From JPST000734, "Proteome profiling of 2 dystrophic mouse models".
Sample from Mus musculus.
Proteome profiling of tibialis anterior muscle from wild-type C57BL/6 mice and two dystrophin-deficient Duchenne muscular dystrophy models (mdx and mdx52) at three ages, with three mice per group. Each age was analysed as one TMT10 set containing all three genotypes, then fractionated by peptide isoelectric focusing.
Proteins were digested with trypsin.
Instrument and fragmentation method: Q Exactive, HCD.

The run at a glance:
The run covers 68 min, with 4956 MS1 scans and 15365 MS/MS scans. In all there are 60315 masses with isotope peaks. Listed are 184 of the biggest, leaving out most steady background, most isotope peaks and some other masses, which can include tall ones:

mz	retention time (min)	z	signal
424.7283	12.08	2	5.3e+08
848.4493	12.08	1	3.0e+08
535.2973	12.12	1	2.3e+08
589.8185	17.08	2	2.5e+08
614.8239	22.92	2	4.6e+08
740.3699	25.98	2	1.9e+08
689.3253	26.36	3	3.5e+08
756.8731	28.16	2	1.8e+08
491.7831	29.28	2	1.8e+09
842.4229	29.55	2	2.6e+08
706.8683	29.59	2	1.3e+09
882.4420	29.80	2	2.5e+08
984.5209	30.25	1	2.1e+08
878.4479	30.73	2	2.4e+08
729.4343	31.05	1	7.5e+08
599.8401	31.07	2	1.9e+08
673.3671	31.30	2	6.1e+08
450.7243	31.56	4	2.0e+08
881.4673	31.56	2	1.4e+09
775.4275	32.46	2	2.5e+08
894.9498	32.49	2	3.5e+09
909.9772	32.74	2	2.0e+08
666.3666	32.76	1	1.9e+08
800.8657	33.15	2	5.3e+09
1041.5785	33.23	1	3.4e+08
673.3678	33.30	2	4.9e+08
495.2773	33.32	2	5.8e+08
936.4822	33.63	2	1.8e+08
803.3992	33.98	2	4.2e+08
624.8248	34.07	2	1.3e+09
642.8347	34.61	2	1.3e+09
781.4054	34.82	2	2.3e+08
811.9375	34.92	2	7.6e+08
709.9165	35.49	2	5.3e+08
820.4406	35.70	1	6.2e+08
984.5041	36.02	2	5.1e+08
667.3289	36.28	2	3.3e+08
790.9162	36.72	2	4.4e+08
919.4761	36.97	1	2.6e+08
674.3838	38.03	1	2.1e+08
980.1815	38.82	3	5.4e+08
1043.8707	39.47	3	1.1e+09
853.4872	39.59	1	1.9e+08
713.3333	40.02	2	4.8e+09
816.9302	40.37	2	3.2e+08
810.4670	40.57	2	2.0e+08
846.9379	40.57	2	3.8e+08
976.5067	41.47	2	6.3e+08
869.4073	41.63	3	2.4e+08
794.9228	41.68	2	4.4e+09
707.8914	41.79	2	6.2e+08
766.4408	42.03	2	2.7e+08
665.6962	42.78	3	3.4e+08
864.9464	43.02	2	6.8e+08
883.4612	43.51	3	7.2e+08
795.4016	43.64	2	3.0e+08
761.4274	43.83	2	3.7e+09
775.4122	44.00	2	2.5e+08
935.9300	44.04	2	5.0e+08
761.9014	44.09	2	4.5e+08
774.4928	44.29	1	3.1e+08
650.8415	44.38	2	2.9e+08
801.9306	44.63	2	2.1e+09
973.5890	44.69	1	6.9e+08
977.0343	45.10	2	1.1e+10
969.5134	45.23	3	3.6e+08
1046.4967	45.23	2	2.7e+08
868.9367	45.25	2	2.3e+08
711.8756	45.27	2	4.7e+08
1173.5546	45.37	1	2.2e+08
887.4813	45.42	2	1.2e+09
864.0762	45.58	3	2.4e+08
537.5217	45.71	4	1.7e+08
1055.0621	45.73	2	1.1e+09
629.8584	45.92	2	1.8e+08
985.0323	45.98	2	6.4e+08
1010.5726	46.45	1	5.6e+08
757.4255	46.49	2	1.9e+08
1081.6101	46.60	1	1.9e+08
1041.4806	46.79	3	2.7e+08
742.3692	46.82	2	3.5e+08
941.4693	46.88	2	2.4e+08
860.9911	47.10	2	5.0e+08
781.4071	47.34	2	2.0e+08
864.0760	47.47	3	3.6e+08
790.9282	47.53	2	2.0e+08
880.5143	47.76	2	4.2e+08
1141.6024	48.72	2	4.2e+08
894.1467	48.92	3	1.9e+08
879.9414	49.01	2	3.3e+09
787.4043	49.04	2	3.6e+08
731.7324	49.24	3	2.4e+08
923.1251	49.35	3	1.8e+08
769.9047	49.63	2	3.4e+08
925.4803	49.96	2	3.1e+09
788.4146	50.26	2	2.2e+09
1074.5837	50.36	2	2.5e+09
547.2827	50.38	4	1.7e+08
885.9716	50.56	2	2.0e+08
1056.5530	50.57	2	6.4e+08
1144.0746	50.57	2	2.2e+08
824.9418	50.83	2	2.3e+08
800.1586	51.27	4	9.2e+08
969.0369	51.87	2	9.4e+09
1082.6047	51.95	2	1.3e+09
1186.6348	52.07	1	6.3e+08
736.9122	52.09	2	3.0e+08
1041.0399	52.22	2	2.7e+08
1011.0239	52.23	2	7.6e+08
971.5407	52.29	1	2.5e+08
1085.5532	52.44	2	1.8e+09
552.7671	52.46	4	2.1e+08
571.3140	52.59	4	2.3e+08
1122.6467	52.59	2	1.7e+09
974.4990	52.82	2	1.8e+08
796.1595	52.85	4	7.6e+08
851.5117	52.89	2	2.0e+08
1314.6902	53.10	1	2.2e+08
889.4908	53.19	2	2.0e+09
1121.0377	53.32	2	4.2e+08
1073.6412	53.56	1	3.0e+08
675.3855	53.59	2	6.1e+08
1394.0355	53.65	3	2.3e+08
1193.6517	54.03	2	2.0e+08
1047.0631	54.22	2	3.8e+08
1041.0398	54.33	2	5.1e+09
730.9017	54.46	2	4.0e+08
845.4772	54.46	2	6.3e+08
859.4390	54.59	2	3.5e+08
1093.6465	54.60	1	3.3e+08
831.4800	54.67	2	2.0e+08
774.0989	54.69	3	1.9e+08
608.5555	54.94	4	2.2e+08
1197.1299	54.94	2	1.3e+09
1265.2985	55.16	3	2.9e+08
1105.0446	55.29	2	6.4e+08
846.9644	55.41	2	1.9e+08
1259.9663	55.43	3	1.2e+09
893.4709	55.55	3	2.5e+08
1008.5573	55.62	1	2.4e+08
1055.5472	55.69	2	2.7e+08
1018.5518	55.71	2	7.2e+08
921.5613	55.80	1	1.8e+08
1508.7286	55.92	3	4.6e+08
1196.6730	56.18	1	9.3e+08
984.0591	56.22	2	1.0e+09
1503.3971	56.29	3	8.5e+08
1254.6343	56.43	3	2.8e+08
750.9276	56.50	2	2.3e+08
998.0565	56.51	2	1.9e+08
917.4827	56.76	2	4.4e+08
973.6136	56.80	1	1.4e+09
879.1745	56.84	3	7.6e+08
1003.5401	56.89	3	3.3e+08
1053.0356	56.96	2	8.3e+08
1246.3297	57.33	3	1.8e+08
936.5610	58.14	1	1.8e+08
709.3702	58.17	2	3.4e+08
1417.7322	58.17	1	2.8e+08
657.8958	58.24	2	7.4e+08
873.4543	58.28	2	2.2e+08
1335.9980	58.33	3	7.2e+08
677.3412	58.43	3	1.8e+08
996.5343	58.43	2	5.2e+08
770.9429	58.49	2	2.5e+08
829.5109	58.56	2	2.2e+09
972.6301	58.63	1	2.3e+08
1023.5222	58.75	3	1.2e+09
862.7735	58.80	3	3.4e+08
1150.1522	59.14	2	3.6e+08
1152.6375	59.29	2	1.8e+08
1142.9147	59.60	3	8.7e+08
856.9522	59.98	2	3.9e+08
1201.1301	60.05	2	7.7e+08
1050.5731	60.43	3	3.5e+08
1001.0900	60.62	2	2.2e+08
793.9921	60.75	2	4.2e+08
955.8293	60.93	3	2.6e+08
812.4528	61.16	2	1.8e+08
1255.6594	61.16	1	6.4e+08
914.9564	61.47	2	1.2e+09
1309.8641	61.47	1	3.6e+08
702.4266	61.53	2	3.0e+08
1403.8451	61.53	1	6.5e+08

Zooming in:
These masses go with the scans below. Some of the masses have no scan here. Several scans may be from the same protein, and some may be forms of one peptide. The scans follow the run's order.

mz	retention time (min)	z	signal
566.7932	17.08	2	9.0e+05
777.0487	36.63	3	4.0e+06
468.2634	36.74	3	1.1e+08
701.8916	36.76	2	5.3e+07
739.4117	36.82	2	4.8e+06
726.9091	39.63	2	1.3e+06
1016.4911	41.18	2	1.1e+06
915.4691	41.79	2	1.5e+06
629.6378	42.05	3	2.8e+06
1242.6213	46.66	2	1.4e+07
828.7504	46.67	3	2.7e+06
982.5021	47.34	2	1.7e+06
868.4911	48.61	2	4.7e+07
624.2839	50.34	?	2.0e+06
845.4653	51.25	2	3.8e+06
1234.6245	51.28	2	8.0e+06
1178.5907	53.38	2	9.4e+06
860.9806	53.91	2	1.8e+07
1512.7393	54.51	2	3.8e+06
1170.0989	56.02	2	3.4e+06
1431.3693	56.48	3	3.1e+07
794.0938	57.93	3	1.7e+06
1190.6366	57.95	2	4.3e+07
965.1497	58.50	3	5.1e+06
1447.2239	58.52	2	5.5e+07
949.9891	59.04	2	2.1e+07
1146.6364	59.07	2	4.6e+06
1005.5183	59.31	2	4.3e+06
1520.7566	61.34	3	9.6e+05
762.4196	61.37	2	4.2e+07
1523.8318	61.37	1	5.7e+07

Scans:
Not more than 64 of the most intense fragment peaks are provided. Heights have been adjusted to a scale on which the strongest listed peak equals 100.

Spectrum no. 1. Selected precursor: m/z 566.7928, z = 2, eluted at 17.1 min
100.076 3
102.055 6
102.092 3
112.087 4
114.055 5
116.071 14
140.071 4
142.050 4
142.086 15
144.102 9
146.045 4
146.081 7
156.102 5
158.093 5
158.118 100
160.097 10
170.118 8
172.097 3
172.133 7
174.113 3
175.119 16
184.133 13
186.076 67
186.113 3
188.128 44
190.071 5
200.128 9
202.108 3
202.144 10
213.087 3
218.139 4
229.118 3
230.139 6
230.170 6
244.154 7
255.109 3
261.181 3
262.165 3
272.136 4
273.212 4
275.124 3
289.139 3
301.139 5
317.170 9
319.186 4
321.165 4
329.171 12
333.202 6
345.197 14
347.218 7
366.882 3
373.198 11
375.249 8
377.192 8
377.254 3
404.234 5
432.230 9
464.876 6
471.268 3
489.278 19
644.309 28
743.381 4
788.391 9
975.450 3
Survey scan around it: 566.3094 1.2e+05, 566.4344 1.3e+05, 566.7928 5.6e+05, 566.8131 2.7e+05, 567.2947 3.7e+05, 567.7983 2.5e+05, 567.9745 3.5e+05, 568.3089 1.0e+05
Marked peaks: 112.087: immonium R-17, 158.093: y1-17, 175.119: y1, 230.170: whole tag, 272.136: y2-17, 345.197: b1, 404.234: a2, 432.230: b2, 471.268: y4-18, 489.278: y4, 644.309: b4, 743.381: b5, 788.391: y7
Potential peptides:
1. (+229.16)-DSPDVTNR (confidence 99%)
Protein: Spectrin beta chain, erythrocytic (Sptb, P15508)

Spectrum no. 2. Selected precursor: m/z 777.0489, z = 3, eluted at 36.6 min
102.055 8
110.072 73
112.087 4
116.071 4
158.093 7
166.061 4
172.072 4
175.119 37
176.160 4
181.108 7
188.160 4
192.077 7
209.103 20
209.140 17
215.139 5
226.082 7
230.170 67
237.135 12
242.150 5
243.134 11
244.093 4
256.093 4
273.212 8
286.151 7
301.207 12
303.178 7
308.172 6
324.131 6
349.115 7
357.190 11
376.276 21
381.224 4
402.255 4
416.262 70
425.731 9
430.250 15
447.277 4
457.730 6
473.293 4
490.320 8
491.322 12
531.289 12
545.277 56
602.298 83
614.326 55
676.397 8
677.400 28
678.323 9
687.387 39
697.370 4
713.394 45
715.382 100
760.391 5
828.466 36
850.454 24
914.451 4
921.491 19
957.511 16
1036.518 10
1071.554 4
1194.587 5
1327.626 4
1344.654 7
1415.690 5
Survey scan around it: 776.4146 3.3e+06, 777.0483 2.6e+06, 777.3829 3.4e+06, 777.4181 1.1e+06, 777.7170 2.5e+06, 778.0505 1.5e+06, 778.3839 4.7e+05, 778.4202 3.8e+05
Marked peaks: 102.055: immonium E, 110.072: immonium H, 112.087: immonium R-17, 158.093: y1-17, 172.072: internal NG, 175.119: y1, 181.108: internal AH-28, 209.103: internal AH, 209.140: internal HV-28, 215.139: internal LE-28, 226.082: internal EN-18, 230.170: whole tag, 237.135: internal HV, 242.150: internal LQ, 243.134: internal LE, 244.093: internal EN, 273.212: a1, 286.151: y2-17, 301.207: b1, 303.178: y2, 308.172: internal AHV, 324.131: internal DAH, 402.255: a2, 416.262: y3, 425.731: y7-64^2, 430.250: b2, 457.730: y7^2, 531.289: y4, 545.277: b3, 602.298: b4, 614.326: y5-64, 678.323: y5, 687.387: a5, 697.370: b5-18, 713.394: y6-64, 715.382: b5, 828.466: b6, 850.454: y7-64, 914.451: y7, 921.491: y8-64, 957.511: b7, 1036.518: y9-64, 1071.554: b8, 1194.587: y11-64, 1327.626: b11-17, 1344.654: b11, 1415.690: b12
Potential peptides:
1. (+229.16)-AEDGILENGTDAHVM(+15.99)DLQR (confidence 99%)
Protein: Isoform 2 of Leucine-rich repeat flightless-interacting protein 1 (Lrrfip1, Q3UZ39-2) (or a close relative)

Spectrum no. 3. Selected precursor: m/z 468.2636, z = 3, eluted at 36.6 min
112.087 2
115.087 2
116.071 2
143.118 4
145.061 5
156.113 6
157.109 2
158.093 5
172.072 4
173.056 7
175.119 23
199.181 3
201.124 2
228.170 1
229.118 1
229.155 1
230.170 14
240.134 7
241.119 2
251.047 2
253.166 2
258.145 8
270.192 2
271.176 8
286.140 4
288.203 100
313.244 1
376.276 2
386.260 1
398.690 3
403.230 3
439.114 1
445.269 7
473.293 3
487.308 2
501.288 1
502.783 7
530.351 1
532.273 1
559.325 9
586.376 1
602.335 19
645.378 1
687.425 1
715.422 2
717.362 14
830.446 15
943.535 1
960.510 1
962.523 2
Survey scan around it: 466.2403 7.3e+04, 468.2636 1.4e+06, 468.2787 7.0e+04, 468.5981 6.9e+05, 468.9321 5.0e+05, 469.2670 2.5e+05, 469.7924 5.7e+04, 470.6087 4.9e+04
Marked peaks: 112.087: immonium R-17, 145.061: a2, 157.109: y1-18, 158.093: y1-17, 173.056: b2, 175.119: y1, 201.124: internal ID-28, 229.118: internal ID, 230.170: whole tag, 258.145: a3, 270.192: y2-18, 271.176: y2-17, 286.140: b3, 288.203: y2, 403.230: y3, 445.269: y5^2, 473.293: internal DK(+229.16), 487.308: internal K(+229.16)E, 502.783: y6^2, 532.273: y4, 559.325: y7^2, 586.376: internal IDK(+229.16), 602.335: internal DK(+229.16)E, 715.422: internal IDK(+229.16)E, 717.362: internal DK(+229.16)ED
Potential peptides:
1. DGIIDK(+229.16)EDLR (confidence 99%)
Protein: Myosin regulatory light chain 11 (Myl11, P97457)

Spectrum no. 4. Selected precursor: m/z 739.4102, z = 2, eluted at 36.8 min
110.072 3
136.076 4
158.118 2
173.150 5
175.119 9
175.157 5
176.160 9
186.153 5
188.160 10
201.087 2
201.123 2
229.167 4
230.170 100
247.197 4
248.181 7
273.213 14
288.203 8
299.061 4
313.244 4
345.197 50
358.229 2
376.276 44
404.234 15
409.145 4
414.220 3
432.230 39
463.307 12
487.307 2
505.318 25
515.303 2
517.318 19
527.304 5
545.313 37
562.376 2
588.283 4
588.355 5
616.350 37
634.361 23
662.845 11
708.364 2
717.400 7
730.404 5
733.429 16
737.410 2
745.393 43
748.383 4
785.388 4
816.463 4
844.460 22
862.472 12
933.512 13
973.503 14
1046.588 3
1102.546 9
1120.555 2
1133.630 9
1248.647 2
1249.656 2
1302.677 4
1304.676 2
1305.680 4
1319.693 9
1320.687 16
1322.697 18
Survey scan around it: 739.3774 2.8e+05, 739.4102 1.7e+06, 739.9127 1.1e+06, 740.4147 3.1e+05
Marked peaks: 201.087: internal AE, 201.123: internal SL, 230.170: whole tag, 345.197: b1, 376.276: y1, 404.234: a2, 414.220: b2-18, 432.230: b2, 487.307: y2-18, 505.318: y2, 517.318: a3, 527.304: b3-18, 545.313: b3, 588.355: a4, 616.350: b4, 634.361: y3, 717.400: a5, 730.404: precursor-18^2, 733.429: y4, 745.393: b5, 816.463: a6, 844.460: b6, 862.472: y5, 933.512: y6, 973.503: b7, 1046.588: y7, 1102.546: b8, 1133.630: y8
Potential peptides:
1. (+229.16)-DSLAEVEEK(+229.16) (confidence 99%)
Protein: Isoform 2 of Leucine-rich repeat flightless-interacting protein 1 (Lrrfip1, Q3UZ39-2) (or a close relative)

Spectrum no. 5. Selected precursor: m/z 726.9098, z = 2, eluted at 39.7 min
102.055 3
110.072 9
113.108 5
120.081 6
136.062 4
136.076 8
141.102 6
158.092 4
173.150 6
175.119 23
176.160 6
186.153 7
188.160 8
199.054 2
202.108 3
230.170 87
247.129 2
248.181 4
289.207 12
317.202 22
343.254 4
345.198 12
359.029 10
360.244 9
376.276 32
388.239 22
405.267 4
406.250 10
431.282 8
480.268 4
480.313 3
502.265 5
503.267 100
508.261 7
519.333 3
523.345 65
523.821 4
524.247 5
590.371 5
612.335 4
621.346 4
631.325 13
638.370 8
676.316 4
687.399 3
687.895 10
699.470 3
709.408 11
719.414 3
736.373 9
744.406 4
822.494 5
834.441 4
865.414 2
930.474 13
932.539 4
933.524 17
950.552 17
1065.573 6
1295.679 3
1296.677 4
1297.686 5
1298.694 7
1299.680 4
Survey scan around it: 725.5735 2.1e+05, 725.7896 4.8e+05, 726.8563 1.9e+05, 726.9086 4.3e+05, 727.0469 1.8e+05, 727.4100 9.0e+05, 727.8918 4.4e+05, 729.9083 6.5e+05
Marked peaks: 120.081: immonium F, 230.170: whole tag, 289.207: a1, 317.202: b1, 360.244: a2, 376.276: y1, 388.239: b2, 503.267: b3, 523.345: y2, 621.346: y3-17, 631.325: b4, 638.370: y3, 709.408: y4, 744.406: b5, 822.494: y5, 930.474: b7, 932.539: y6-18, 933.524: y6-17, 950.552: y6, 1065.573: y7
Potential peptides:
1. (+229.16)-SADQIADFK(+229.16) (confidence 99%)
Protein: Isoform MLC3 of Myosin light chain 1/3, skeletal muscle isoform (Myl1, P05977-2) (or a close relative)

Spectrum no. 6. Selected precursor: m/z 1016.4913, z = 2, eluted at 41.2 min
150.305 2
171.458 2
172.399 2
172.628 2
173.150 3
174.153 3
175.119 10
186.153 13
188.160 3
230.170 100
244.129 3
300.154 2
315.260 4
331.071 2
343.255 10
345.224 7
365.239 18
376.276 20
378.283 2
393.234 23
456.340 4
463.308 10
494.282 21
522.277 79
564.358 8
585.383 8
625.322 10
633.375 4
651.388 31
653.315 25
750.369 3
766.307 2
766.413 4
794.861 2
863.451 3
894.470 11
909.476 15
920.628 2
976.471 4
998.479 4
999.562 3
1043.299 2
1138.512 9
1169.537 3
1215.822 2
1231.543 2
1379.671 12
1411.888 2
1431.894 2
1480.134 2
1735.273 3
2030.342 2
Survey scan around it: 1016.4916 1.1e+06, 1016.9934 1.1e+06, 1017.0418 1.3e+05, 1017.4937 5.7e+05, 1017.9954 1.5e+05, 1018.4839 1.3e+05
Marked peaks: 230.170: whole tag, 365.239: a1, 376.276: y1, 393.234: b1, 463.308: y2, 494.282: a2, 522.277: b2, 564.358: y3, 625.322: a3, 633.375: y4-18, 651.388: y4, 653.315: b3, 750.369: b4, 766.413: y5, 863.451: b5, 894.470: y6, 1138.512: b7, 1169.537: y8, 1379.671: y10
Potential peptides:
1. (+229.16)-YEMPLC(+57.02)DQDSTSK(+229.16) (confidence 99%)
Protein: Synaptophysin-like protein 2 (Sypl2, O89104)

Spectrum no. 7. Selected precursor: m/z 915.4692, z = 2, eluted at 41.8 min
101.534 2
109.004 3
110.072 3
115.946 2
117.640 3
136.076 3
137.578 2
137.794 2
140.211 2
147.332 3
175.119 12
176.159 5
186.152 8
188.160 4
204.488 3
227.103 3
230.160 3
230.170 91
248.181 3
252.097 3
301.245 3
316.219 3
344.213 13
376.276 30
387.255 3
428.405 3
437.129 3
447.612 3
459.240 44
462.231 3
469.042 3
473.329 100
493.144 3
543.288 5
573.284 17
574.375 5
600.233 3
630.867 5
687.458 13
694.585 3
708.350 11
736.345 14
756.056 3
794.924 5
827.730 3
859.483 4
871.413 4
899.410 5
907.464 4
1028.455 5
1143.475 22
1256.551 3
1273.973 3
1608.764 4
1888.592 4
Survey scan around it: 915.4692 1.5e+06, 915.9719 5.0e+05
Marked peaks: 136.076: immonium Y, 230.170: whole tag, 316.219: a1, 344.213: b1, 376.276: y1, 459.240: b2, 473.329: y2, 573.284: b3, 574.375: y3, 687.458: y4, 708.350: a4, 736.345: b4, 871.413: a5, 899.410: b5, 1028.455: b6, 1143.475: b7
Potential peptides:
1. (+229.16)-NDNYYEDLTPK(+229.16) (confidence 99%)
Protein: NADH dehydrogenase [ubiquinone] flavoprotein 2, mitochondrial (Ndufv2, Q9D6J6)

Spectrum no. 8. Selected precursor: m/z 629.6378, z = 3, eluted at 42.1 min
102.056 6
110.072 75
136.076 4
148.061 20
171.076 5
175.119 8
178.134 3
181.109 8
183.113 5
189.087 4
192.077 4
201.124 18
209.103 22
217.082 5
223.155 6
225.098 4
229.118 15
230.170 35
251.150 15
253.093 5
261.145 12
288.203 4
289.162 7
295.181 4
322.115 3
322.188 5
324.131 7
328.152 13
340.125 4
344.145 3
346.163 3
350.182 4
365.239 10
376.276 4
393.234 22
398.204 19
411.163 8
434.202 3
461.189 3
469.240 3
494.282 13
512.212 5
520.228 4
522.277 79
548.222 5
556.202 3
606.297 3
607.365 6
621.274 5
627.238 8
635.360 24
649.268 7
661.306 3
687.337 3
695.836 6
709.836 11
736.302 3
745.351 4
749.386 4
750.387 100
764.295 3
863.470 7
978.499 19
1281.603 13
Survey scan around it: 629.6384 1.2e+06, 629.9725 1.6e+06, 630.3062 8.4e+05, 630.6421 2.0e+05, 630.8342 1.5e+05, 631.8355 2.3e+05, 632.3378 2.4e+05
Marked peaks: 102.056: immonium E, 110.072: immonium H, 136.076: immonium Y, 148.061: y1, 171.076: internal TS-18, 181.109: internal HA-28, 189.087: internal TS, 201.124: internal ID-28, 209.103: internal HA, 217.082: internal DT, 223.155: internal HL-28, 225.098: internal DH-28, 229.118: internal ID, 230.170: whole tag, 251.150: internal HL, 253.093: internal DH, 261.145: y2, 322.115: internal SDH-18, 322.188: internal AHL, 324.131: internal DHA, 340.125: internal SDH, 344.145: internal DLD, 346.163: internal HAH, 365.239: a1, 393.234: b1, 398.204: y3, 411.163: internal SDHA, 461.189: internal DHAH, 469.240: y4, 494.282: a2, 522.277: b2, 606.297: y5, 607.365: a3, 635.360: b3, 709.836: b10^2, 745.351: b11^2, 750.387: b4, 863.470: b5, 978.499: b6, 1281.603: b9
Potential peptides:
1. (+229.16)-YEIDLDTSDHAHLE (confidence 99%)
Protein: ATP-dependent 6-phosphofructokinase, muscle type (Pfkm, P47857)

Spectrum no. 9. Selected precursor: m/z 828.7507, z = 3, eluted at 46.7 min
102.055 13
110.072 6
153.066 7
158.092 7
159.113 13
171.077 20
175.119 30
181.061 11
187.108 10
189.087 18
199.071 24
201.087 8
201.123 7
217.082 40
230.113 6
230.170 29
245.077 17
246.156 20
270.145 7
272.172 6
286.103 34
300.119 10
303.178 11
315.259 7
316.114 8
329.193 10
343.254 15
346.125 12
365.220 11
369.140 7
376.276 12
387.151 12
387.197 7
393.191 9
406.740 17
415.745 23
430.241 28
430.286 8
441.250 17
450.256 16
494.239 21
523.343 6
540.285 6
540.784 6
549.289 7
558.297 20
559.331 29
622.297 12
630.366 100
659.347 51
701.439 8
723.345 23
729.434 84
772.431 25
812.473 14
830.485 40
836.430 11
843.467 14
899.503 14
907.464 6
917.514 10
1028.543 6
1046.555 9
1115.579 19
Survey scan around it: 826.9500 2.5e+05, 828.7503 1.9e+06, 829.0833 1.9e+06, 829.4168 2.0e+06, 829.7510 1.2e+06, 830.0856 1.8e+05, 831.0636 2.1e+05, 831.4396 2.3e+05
Marked peaks: 102.055: immonium E, 158.092: y1-17, 159.113: internal SV-28, 171.077: internal TS-18, 175.119: y1, 187.108: internal SV, 189.087: internal TS, 199.071: internal SE-18, 201.087: internal EA, 201.123: internal VT, 217.082: internal SE, 230.113: internal TQ, 230.170: whole tag, 245.077: internal DE, 246.156: y2, 315.259: a1, 316.114: internal DEA, 329.193: y3-64, 343.254: b1, 346.125: internal TDE, 393.191: y3, 430.241: y4-64, 430.286: b2, 494.239: y4, 558.297: y5-64, 559.331: b3, 622.297: y5, 630.366: b4, 659.347: y6-64, 701.439: a5, 723.345: y6, 729.434: b5, 772.431: y7-64, 812.473: b6-18, 830.485: b6, 836.430: y7, 843.467: y8-64, 899.503: b7-18, 907.464: y8, 917.514: b7, 1028.543: b8-18, 1046.555: b8, 1115.579: b9-18
Potential peptides:
1. (+229.16)-LSEAVTSESVTDEAITQTM(+15.99)AR (confidence 99%)
Protein: Threonine synthase-like 2 (Thnsl2, Q80W22)

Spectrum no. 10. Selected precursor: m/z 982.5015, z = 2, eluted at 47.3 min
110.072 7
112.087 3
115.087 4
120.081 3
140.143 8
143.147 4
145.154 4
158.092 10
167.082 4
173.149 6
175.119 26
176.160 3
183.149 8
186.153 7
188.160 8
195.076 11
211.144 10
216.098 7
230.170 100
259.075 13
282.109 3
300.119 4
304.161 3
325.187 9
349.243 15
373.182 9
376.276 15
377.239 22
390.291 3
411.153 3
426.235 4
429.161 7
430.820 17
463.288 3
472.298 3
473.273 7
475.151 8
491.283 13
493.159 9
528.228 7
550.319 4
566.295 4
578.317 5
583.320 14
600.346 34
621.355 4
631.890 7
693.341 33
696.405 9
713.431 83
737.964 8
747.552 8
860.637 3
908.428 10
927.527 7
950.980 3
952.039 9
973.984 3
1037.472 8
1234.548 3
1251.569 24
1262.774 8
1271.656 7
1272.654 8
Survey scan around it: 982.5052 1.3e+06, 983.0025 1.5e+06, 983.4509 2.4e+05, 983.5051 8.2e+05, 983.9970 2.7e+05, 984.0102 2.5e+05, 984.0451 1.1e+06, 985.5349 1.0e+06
Marked peaks: 112.087: immonium R-17, 120.081: immonium F, 158.092: y1-17, 175.119: y1, 183.149: internal IP-28, 211.144: internal IP, 216.098: internal TN, 230.170: whole tag, 325.187: internal PLN, 349.243: a1, 373.182: y3-17, 377.239: b1, 426.235: internal PLNT, 463.288: a2, 473.273: b2-18, 491.283: b2, 550.319: a3, 578.317: b3, 583.320: y5-17, 600.346: y5, 693.341: b4, 696.405: y6-17, 713.431: y6, 908.428: b6, 927.527: y8, 973.984: precursor-17^2, 1037.472: b7, 1234.548: b9-17, 1251.569: b9, 1271.656: y11, 1272.654: y11+i
Potential peptides:
1. (+229.16)-FNSDTNEVDIPLNTR (confidence 99%)
Protein: Bone morphogenetic protein receptor type-1A (Bmpr1a, P36895)

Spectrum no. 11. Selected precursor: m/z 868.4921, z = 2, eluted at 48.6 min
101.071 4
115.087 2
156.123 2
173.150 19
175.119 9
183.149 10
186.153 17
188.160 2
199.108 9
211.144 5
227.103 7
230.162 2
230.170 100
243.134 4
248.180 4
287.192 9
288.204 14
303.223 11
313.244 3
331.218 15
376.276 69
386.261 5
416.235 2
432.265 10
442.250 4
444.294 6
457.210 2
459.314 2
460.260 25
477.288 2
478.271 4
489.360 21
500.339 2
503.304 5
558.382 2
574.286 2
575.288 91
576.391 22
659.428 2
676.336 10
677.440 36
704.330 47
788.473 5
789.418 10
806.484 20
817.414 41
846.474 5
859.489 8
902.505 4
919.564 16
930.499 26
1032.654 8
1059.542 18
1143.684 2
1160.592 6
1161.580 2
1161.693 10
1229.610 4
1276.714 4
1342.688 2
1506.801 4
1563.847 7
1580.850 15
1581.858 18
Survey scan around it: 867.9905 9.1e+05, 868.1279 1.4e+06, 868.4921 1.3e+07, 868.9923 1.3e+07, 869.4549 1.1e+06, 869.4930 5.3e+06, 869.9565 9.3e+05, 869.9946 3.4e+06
Marked peaks: 230.170: whole tag, 243.134: internal EL, 303.223: a1, 331.218: b1, 376.276: y1, 432.265: a2, 442.250: b2-18, 460.260: b2, 489.360: y2, 558.382: y3-18, 575.288: b3, 576.391: y3, 659.428: y4-18, 676.336: a4, 677.440: y4, 704.330: b4, 788.473: y5-18, 789.418: a5, 806.484: y5, 817.414: b5, 859.489: precursor-18^2, 902.505: a6, 919.564: y6, 930.499: b6, 1032.654: y7, 1059.542: b7, 1143.684: y8-18, 1160.592: b8, 1161.693: y8, 1229.610: b9-18, 1276.714: y9, 1342.688: b10-18
Potential peptides:
1. (+229.16)-TEDELLETSLK(+229.16) (confidence 99%)
Protein: Carboxylesterase 1D (Ces1d, Q8VCT4)

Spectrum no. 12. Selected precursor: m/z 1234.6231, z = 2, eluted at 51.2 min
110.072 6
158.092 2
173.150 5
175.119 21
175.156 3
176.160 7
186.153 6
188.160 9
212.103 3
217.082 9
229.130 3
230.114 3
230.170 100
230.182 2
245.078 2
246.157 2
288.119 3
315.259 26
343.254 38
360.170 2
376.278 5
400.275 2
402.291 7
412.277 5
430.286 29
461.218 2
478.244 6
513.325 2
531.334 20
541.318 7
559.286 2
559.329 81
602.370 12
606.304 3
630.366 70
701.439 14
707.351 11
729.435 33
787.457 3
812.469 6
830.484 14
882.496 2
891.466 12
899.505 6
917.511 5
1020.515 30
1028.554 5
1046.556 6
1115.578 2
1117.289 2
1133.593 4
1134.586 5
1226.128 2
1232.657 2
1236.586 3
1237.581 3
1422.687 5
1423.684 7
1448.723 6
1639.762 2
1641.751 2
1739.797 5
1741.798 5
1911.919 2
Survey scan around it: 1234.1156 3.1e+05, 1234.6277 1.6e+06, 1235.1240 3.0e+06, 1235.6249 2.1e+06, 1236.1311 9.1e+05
Compared with scan 9, the neutral mass is about 16.00 Da lighter. Shared peaks include scan 9's b3, b4, b5, b6, b7, b8, y1 and y2. Shifted by that mass: that scan's y4 to 478.244, y5 to 606.304, y6 to 707.351, y8 to 891.466.
Marked peaks: 158.092: y1-17, 175.119: y1, 212.103: internal TQ-18, 217.082: internal SE, 229.130: y2-17, 230.114: internal TQ, 230.170: whole tag, 245.078: internal DE, 246.157: y2, 288.119: internal SEA, 315.259: a1, 343.254: b1, 360.170: y3-17, 402.291: a2, 412.277: b2-18, 430.286: b2, 461.218: y4-17, 478.244: y4, 531.334: a3, 541.318: b3-18, 559.329: b3, 602.370: a4, 606.304: y5, 630.366: b4, 701.439: a5, 707.351: y6, 729.435: b5, 812.469: b6-18, 830.484: b6, 891.466: y8, 899.505: b7-18, 917.511: b7, 1020.515: y9, 1028.554: b8-18, 1046.556: b8, 1115.578: b9-18, 1133.593: b9, 1232.657: b10, 1236.586: y11, 1237.581: y11+i, 1422.687: y13, 1423.684: y13+i, 1448.723: b12, 1739.797: y16
Potential peptides:
1. (+229.16)-LSEAVTSESVTDEAITQTMAR (confidence 99%)
Protein: Threonine synthase-like 2 (Thnsl2, Q80W22)

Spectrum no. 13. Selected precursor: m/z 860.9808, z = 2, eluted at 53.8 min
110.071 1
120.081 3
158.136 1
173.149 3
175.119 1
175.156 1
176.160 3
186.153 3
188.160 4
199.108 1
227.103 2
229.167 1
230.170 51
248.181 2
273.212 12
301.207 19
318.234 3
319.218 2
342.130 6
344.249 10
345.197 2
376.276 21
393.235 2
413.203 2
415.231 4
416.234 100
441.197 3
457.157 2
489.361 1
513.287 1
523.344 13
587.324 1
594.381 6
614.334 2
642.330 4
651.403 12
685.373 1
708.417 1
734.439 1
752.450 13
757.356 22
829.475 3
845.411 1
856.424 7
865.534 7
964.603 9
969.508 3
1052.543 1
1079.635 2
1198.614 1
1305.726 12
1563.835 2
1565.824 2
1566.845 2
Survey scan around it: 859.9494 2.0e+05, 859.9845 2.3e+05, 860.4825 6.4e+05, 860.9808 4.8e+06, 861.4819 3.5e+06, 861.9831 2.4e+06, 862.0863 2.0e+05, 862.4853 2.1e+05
Marked peaks: 120.081: immonium F, 199.108: internal PE-28, 227.103: internal PE, 230.170: whole tag, 273.212: a1, 301.207: b1, 342.130: internal DPE, 376.276: y1, 416.234: b2, 441.197: internal PEDV, 457.157: internal DPED, 513.287: b3, 523.344: y2, 594.381: y3, 614.334: a4, 642.330: b4, 651.403: y4, 734.439: y5-18, 752.450: y5, 757.356: b5, 856.424: b6, 865.534: y6, 964.603: y7, 969.508: b7, 1052.543: b8-18, 1079.635: y8, 1198.614: b10, 1305.726: y10
Potential peptides:
1. (+229.16)-ADPEDVITGAFK(+229.16) (confidence 99%)
Protein: Myosin regulatory light chain 11 (Myl11, P97457)

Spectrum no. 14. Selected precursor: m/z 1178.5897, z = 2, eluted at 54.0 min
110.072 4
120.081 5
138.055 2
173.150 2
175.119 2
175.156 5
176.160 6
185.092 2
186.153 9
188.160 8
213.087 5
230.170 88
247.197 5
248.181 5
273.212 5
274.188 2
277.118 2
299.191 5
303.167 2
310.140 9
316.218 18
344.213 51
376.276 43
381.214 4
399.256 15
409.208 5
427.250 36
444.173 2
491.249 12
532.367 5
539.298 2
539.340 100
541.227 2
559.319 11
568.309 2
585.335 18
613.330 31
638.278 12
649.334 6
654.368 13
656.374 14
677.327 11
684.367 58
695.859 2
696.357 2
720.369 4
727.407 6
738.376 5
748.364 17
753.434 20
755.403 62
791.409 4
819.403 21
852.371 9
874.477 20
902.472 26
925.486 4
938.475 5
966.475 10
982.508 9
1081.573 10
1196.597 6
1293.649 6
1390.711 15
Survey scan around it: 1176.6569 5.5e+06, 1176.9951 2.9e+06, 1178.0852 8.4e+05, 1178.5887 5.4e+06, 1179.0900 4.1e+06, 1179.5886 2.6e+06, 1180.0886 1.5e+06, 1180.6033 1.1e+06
Marked peaks: 120.081: immonium F, 185.092: internal PD-28, 213.087: internal PD, 230.170: whole tag, 310.140: internal PPD, 316.218: a1, 344.213: b1, 376.276: y1, 409.208: internal PPDV, 427.250: b2-64, 491.249: b2, 539.340: y2, 541.227: internal PDVGGN(+0.98), 613.330: b3-64, 649.334: a3, 654.368: y3, 677.327: b3, 684.367: b4-64, 695.859: y11^2, 696.357: y11^2+i, 720.369: a4, 748.364: b4, 753.434: y4, 755.403: b5-64, 791.409: a5, 819.403: b5, 902.472: b6-64, 925.486: y6, 938.475: a6, 966.475: b6, 982.508: y7, 1081.573: y8, 1196.597: y9, 1293.649: y10, 1390.711: y11
Potential peptides:
1. (+229.16)-NM(+15.99)WAAFPPDVGGN(+0.98)VDYK(+229.16) (confidence 95%)
Protein: Myosin regulatory light chain 11 (Myl11, P97457)

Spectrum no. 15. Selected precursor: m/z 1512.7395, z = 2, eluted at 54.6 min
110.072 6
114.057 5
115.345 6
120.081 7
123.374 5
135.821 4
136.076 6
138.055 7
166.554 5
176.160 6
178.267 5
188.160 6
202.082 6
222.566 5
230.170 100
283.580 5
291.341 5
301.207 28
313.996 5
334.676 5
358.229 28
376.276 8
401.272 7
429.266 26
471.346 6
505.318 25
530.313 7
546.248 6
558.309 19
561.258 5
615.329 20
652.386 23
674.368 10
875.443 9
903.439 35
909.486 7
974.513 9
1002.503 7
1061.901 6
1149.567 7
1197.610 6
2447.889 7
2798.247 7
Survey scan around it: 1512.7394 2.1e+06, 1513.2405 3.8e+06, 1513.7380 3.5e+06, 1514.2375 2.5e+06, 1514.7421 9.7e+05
Marked peaks: 120.081: immonium F, 202.082: internal SN, 230.170: whole tag, 301.207: b1, 358.229: b2, 401.272: a3, 429.266: b3, 505.318: y2, 530.313: a4, 558.309: b4, 615.329: b5, 652.386: y3, 875.443: a8, 903.439: b8, 909.486: y5, 974.513: a9, 1002.503: b9, 1149.567: b10
Potential peptides:
1. (+229.16)-AGAEGSSNVFSM(+15.99)FDQTQIQEFK(+229.16)E (confidence 99%)
Protein: Myosin regulatory light chain 11 (Myl11, P97457)

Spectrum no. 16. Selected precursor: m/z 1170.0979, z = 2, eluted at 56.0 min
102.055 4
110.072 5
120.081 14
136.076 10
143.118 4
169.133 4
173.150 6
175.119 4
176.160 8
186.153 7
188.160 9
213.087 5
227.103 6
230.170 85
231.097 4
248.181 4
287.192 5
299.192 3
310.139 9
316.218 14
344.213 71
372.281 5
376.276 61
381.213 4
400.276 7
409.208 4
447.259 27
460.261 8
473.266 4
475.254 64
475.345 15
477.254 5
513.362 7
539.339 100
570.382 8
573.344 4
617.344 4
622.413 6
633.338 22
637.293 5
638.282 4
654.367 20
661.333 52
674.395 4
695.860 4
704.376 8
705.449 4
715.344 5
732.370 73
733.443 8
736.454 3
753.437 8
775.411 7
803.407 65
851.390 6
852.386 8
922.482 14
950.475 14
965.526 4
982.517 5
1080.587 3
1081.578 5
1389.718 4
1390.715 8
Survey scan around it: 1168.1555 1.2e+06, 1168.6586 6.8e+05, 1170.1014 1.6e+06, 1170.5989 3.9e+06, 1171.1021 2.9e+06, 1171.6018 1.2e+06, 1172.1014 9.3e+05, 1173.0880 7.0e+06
Against scan 14, the neutral mass is about 16.98 Da lighter. Shared peaks include that scan's b1, y1, y2, y3 and y4.
Marked peaks: 120.081: immonium F, 136.076: immonium Y, 213.087: internal PD, 230.170: whole tag, 310.139: internal PPD, 316.218: a1, 344.213: b1, 376.276: y1, 409.208: internal PPDV, 447.259: a2, 475.254: b2, 539.339: y2, 633.338: a3, 654.367: y3, 661.333: b3, 704.376: a4, 715.344: b4-17, 732.370: b4, 753.437: y4, 775.411: a5, 803.407: b5, 922.482: a6, 950.475: b6, 1080.587: y8, 1389.718: y11
Potential peptides:
1. (+229.16)-NMWAAFPPDVGGNVDYK(+229.16) (confidence 99%)
Protein: Myosin regulatory light chain 11 (Myl11, P97457)

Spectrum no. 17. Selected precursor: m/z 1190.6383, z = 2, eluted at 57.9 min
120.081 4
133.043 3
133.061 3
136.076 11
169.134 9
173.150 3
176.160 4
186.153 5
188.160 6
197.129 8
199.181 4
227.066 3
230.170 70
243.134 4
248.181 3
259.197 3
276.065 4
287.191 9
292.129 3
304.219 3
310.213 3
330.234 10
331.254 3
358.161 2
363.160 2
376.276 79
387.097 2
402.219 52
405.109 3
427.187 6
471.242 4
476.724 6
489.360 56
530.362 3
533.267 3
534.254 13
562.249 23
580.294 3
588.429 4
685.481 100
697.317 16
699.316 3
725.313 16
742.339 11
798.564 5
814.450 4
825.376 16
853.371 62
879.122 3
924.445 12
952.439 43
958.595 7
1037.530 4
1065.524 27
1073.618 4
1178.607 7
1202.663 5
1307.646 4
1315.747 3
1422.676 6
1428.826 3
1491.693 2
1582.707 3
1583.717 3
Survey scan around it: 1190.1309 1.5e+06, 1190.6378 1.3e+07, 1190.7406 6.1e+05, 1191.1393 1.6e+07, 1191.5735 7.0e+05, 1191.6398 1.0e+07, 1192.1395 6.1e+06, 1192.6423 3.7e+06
Marked peaks: 133.043: immonium C(cam), 136.076: immonium Y, 169.134: internal PV-28, 197.129: internal PV, 230.170: whole tag, 243.134: internal IE, 259.197: a1, 276.065: internal DC(+57.02), 287.191: b1, 292.129: internal YQ, 310.213: internal IPV, 358.161: internal IED, 376.276: y1, 387.097: internal EDC(+57.02)-18, 402.219: b2, 405.109: internal EDC(+57.02), 471.242: internal LIED, 489.360: y2, 534.254: a3, 562.249: b3, 588.429: y3, 685.481: y4, 697.317: a4, 725.313: b4, 798.564: y5, 825.376: a5, 853.371: b5, 924.445: a6, 952.439: b6, 958.595: y6, 1037.530: a7, 1065.524: b7, 1073.618: y7, 1178.607: b8, 1202.663: y8, 1307.646: b9, 1315.747: y9, 1422.676: b10, 1428.826: y10, 1582.707: b11, 1583.717: b11+i
Potential peptides:
1. (+229.16)-GDC(+57.02)YQVLIEDC(+57.02)IPVLK(+229.16) (confidence 99%)
Protein: Spermine synthase (Sms, P97355)

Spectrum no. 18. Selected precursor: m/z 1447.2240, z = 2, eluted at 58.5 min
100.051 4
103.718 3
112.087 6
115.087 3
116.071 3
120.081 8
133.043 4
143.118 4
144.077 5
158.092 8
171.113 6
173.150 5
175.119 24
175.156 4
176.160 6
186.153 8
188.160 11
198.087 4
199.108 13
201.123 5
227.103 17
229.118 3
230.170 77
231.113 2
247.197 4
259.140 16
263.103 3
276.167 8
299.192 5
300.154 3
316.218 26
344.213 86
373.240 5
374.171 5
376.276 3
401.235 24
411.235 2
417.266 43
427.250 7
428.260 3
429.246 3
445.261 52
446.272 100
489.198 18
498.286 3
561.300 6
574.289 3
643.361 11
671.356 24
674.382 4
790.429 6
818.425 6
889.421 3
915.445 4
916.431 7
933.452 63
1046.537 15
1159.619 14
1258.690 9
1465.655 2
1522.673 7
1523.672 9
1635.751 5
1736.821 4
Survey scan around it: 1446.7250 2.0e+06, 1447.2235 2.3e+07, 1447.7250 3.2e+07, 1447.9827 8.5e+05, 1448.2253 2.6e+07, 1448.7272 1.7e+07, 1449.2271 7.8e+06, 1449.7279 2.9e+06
Marked peaks: 112.087: immonium R-17, 120.081: immonium F, 133.043: immonium C(cam), 143.118: internal IG-28, 158.092: y1-17, 171.113: internal IG, 175.119: y1, 199.108: internal TP, 201.123: internal VT, 227.103: internal PE, 229.118: internal DI, 230.170: whole tag, 259.140: y2-17, 263.103: internal FD, 276.167: y2, 300.154: internal ALD, 316.218: a1, 344.213: b1, 374.171: internal PEF, 417.266: a2, 427.250: b2-18, 428.260: y4-18, 429.246: y4-17, 445.261: b2, 446.272: y4, 489.198: internal PEFD, 561.300: y5, 643.361: a4, 671.356: b4, 674.382: y6, 790.429: a5, 818.425: b5, 915.445: b6-18, 916.431: b6-17, 933.452: b6, 1046.537: b7, 1159.619: b8, 1258.690: b9, 1465.655: y15, 1522.673: y16, 1523.672: y16+i, 1635.751: y17
Potential peptides:
1. (+229.16)-NTPEFDILVIGGGATGC(+57.02)GC(+57.02)ALDAVTR (confidence 99%)
Protein: Glycerol-3-phosphate dehydrogenase, mitochondrial (Gpd2, Q64521)

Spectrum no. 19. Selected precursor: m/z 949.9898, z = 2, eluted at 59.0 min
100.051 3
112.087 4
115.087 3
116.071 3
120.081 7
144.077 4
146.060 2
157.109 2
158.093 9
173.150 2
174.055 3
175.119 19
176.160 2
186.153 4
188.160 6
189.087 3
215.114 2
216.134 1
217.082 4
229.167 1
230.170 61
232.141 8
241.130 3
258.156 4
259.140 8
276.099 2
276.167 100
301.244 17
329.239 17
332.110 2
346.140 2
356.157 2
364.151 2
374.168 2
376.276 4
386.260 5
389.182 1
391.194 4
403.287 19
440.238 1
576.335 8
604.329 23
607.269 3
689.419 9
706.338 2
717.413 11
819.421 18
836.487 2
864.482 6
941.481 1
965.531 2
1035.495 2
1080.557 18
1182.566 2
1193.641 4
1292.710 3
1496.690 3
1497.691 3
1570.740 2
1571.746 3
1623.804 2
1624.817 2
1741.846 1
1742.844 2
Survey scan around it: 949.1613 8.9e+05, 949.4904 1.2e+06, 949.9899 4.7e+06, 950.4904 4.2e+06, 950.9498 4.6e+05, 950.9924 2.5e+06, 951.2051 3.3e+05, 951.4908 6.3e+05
Marked peaks: 112.087: immonium R-17, 120.081: immonium F, 157.109: y1-18, 158.093: y1-17, 175.119: y1, 189.087: internal TD-28, 217.082: internal TD, 230.170: whole tag, 258.156: y2-18, 259.140: y2-17, 276.099: internal GW(+31.99), 276.167: y2, 301.244: a1, 329.239: b1, 332.110: internal SED, 346.140: internal FTD-18, 364.151: internal FTD, 374.168: y3-17, 386.260: b2, 389.182: internal GW(+31.99)I, 391.194: y3, 576.335: a3, 604.329: b3, 607.269: y5, 689.419: a4, 706.338: y6, 717.413: b4, 819.421: y7, 836.487: a5, 864.482: b5, 941.481: precursor-17^2, 965.531: b6, 1035.495: y9, 1080.557: b7, 1182.566: y10, 1193.641: b8, 1292.710: b9, 1496.690: y12-17, 1497.691: y12-17+i, 1570.740: y13, 1571.746: y13+i, 1623.804: b12, 1624.817: b12+i
Potential peptides:
1. (+229.16)-VGW(+31.99)IFTDLVSEDTR (confidence 90%)
Protein: Nuclear protein localization protein 4 homolog (Nploc4, P60670)

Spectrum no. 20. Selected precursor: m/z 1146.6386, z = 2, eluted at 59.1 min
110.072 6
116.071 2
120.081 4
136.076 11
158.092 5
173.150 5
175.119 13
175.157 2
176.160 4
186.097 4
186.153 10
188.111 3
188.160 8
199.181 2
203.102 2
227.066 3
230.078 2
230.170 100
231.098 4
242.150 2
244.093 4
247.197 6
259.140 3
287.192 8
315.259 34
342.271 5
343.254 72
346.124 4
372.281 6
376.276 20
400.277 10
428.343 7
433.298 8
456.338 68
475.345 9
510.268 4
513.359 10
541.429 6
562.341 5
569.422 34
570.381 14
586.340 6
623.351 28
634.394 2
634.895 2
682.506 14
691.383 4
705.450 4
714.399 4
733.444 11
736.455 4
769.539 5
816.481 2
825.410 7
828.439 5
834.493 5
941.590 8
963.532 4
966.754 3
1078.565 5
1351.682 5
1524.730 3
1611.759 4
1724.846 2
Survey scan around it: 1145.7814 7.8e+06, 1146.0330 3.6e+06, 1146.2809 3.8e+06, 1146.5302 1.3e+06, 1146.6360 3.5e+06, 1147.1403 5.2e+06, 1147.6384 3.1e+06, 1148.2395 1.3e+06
Marked peaks: 136.076: immonium Y, 158.092: y1-17, 175.119: y1, 230.170: whole tag, 259.140: y2-17, 315.259: a1, 343.254: b1, 428.343: a2, 456.338: b2, 510.268: y4, 541.429: a3, 569.422: b3, 623.351: y5, 682.506: b4, 769.539: b5, 825.410: y7, 941.590: b7, 1351.682: y12
Potential peptides:
1. (+229.16)-ILILSGDVNLAESDLAYTR (confidence 99%)
Protein: Spermine synthase (Sms, P97355)

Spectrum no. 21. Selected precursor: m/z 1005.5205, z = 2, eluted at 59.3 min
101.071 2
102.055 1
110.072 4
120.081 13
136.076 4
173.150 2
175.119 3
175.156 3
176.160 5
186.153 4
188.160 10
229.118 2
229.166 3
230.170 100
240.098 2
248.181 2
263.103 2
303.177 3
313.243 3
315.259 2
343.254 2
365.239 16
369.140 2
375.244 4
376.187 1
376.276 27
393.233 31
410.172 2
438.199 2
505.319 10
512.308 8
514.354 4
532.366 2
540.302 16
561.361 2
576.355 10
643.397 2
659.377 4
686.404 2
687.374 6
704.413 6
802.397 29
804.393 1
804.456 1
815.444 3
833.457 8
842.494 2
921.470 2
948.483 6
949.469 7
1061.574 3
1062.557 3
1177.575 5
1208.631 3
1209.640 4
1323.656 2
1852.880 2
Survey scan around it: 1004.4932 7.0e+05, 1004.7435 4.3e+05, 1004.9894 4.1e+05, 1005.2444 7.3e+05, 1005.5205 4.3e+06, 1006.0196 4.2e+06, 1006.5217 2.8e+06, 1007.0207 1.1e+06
Marked peaks: 101.071: immonium Q, 102.055: immonium E, 120.081: immonium F, 136.076: immonium Y, 229.118: internal LD, 230.170: whole tag, 263.103: internal FD, 365.239: a1, 376.187: internal DFL, 376.276: y1, 393.233: b1, 410.172: internal FFD, 505.319: y2, 512.308: a2, 540.302: b2, 576.355: y3, 659.377: a3, 686.404: y4-18, 687.374: b3, 704.413: y4, 802.397: b4, 815.444: y5-18, 833.457: y5, 921.470: a5, 948.483: y6, 949.469: b5, 1061.574: y7, 1062.557: b6, 1177.575: b7, 1208.631: y8, 1209.640: y8+i, 1323.656: y9
Potential peptides:
1. (+229.16)-YFFDFLDEQAEK(+229.16) (confidence 99%)
Protein: Plexin-B2 (Plxnb2, B2RXS4)

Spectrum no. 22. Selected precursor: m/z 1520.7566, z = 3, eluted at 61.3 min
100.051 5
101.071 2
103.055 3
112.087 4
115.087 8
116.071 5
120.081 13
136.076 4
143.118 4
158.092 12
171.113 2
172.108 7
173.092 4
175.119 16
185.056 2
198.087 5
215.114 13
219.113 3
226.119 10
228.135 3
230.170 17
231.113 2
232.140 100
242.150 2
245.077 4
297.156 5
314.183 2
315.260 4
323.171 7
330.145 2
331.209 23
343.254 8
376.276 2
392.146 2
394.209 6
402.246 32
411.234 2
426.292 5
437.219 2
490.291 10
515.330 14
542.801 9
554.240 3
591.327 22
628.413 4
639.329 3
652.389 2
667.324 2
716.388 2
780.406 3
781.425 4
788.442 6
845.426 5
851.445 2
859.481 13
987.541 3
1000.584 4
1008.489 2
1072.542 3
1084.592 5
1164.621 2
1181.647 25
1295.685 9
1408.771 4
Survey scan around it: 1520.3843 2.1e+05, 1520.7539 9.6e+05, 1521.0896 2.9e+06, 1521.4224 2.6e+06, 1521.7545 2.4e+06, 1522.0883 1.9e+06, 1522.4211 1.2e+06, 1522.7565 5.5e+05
Marked peaks: 101.071: immonium Q, 112.087: immonium R-17, 120.081: immonium F, 136.076: immonium Y, 143.118: internal LG-28, 158.092: y1-17, 171.113: internal LG, 175.119: y1, 215.114: y2-17, 219.113: internal FA, 226.119: internal PQ, 228.135: internal NL, 230.170: whole tag, 232.140: y2, 242.150: internal AAV, 245.077: internal DE, 297.156: internal PQA, 314.183: y3-17, 315.260: a1, 323.171: internal PPQ, 331.209: y3, 343.254: b1, 392.146: internal DEF, 394.209: internal PPQA, 402.246: y4, 426.292: b2-64, 490.291: b2, 515.330: y5, 542.801: y10^2, 554.240: internal PPQAC(+57.02), 591.327: y11^2, 628.413: y6, 652.389: b4-64, 667.324: internal PPQAC(+57.02)I, 716.388: b4, 781.425: y15-17^2, 788.442: y7, 845.426: b5, 859.481: y8, 987.541: y9, 1008.489: b6, 1084.592: y10, 1164.621: y11-17, 1181.647: y11, 1295.685: y12, 1408.771: y13
Potential peptides:
1. (+229.16)-LM(+15.99)PEEYQGGSFSISNLGM(+15.99)FGIDEFAAVINPPQAC(+57.02)ILAVGR (confidence 90%)
Protein: Pyruvate dehydrogenase protein X component, mitochondrial (Pdhx, Q8BKZ9)

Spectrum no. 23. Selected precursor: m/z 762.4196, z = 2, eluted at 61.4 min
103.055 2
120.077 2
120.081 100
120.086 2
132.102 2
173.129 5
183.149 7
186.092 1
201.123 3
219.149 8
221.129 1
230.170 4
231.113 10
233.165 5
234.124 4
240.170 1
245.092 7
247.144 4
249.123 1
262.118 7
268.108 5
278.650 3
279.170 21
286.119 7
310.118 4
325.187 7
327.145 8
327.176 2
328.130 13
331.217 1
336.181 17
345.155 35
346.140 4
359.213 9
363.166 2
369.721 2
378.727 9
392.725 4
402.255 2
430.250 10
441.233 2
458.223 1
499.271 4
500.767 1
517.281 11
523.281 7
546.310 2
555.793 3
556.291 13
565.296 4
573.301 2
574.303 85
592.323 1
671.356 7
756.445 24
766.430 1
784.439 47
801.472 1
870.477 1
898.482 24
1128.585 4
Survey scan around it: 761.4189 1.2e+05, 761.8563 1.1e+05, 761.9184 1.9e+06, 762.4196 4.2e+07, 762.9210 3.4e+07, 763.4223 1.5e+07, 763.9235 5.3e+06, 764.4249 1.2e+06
Marked peaks: 120.081: immonium F, 132.102: y1, 173.129: internal TV-28, 201.123: internal TV, 219.149: internal VF-28, 221.129: internal FT-28, 230.170: whole tag, 231.113: internal FT-18, 234.124: internal NF-28, 247.144: internal VF, 249.123: internal FT, 262.118: internal NF, 279.170: y2, 325.187: internal PIN, 331.217: a1, 345.155: internal NFT-18, 359.213: b1, 363.166: internal NFT, 402.255: a2, 430.250: b2, 499.271: b3-18, 517.281: b3, 546.310: a4, 556.291: b4-18, 573.301: internal PINFT, 574.303: b4, 671.356: b5, 756.445: a6, 766.430: b6-18, 784.439: b6, 898.482: b7, 1128.585: b9-18
Potential peptides:
1. (+229.16)-EASGPINFTVFL (confidence 99%)
Protein: Myosin regulatory light chain 11 (Myl11, P97457)

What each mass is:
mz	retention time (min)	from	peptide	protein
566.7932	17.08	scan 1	(+229.16)-DSPDVTNR	Sptb
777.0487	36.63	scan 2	(+229.16)-AEDGILENGTDAHVM(+15.99)DLQR	Lrrfip1 (or a close relative)
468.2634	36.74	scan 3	DGIIDK(+229.16)EDLR	Myl11
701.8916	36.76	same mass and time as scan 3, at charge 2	DGIIDK(+229.16)EDLR	Myl11
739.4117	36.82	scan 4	(+229.16)-DSLAEVEEK(+229.16)	Lrrfip1 (or a close relative)
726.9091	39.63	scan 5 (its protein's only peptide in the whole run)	(+229.16)-SADQIADFK(+229.16)	Myl1 (or a close relative) (rests on one peptide)
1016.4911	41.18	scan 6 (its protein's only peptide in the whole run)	(+229.16)-YEMPLC(+57.02)DQDSTSK(+229.16)	Sypl2 (rests on one peptide)
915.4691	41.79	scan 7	(+229.16)-NDNYYEDLTPK(+229.16)	Ndufv2
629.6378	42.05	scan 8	(+229.16)-YEIDLDTSDHAHLE	Pfkm
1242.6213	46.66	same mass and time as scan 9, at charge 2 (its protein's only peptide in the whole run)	(+229.16)-LSEAVTSESVTDEAITQTM(+15.99)AR	Thnsl2 (rests on one peptide)
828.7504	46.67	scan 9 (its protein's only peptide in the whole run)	(+229.16)-LSEAVTSESVTDEAITQTM(+15.99)AR	Thnsl2 (rests on one peptide)
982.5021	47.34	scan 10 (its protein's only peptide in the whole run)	(+229.16)-FNSDTNEVDIPLNTR	Bmpr1a (rests on one peptide)
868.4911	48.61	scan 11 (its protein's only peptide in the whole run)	(+229.16)-TEDELLETSLK(+229.16)	Ces1d (rests on one peptide)
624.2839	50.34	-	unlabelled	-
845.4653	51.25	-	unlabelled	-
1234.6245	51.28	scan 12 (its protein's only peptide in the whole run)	(+229.16)-LSEAVTSESVTDEAITQTMAR	Thnsl2 (rests on one peptide)
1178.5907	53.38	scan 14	(+229.16)-NM(+15.99)WAAFPPDVGGN(+0.98)VDYK(+229.16)	Myl11
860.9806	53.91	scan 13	(+229.16)-ADPEDVITGAFK(+229.16)	Myl11
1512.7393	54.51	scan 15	(+229.16)-AGAEGSSNVFSM(+15.99)FDQTQIQEFK(+229.16)E	Myl11
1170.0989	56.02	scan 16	(+229.16)-NMWAAFPPDVGGNVDYK(+229.16)	Myl11
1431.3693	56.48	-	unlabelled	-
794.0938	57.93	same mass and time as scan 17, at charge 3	(+229.16)-GDC(+57.02)YQVLIEDC(+57.02)IPVLK(+229.16)	Sms
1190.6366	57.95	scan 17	(+229.16)-GDC(+57.02)YQVLIEDC(+57.02)IPVLK(+229.16)	Sms
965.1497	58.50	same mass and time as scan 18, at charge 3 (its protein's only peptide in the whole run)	(+229.16)-NTPEFDILVIGGGATGC(+57.02)GC(+57.02)ALDAVTR	Gpd2 (rests on one peptide)
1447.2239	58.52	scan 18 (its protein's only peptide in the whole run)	(+229.16)-NTPEFDILVIGGGATGC(+57.02)GC(+57.02)ALDAVTR	Gpd2 (rests on one peptide)
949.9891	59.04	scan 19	(+229.16)-VGW(+31.99)IFTDLVSEDTR	Nploc4
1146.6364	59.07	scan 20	(+229.16)-ILILSGDVNLAESDLAYTR	Sms
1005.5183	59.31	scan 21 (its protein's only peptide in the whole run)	(+229.16)-YFFDFLDEQAEK(+229.16)	Plxnb2 (rests on one peptide)
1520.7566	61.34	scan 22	(+229.16)-LM(+15.99)PEEYQGGSFSISNLGM(+15.99)FGIDEFAAVINPPQAC(+57.02)ILAVGR	Pdhx
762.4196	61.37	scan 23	(+229.16)-EASGPINFTVFL	Myl11
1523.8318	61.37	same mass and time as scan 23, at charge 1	(+229.16)-EASGPINFTVFL	Myl11

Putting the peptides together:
- Scans 2 and 4: 2 peptides of Isoform 2 of Leucine-rich repeat flightless-interacting protein 1 (Lrrfip1, Q3UZ39-2). These scans cover residues 278-286 and 513-531 of its 628 residues. Each could also come from a close relative.
- Scans 3, 13, 14, 15, 16 and 23: 5 peptides of Myosin regulatory light chain 11 (Myl11, P97457). These scans cover residues 10-32, 42-51, 73-84, 94-105 and 138-154 of its 169 residues.
- Scans 17 and 20: 2 peptides of Spermine synthase (Sms, P97355). These scans cover residues 161-179 and 246-261 of its 366 residues.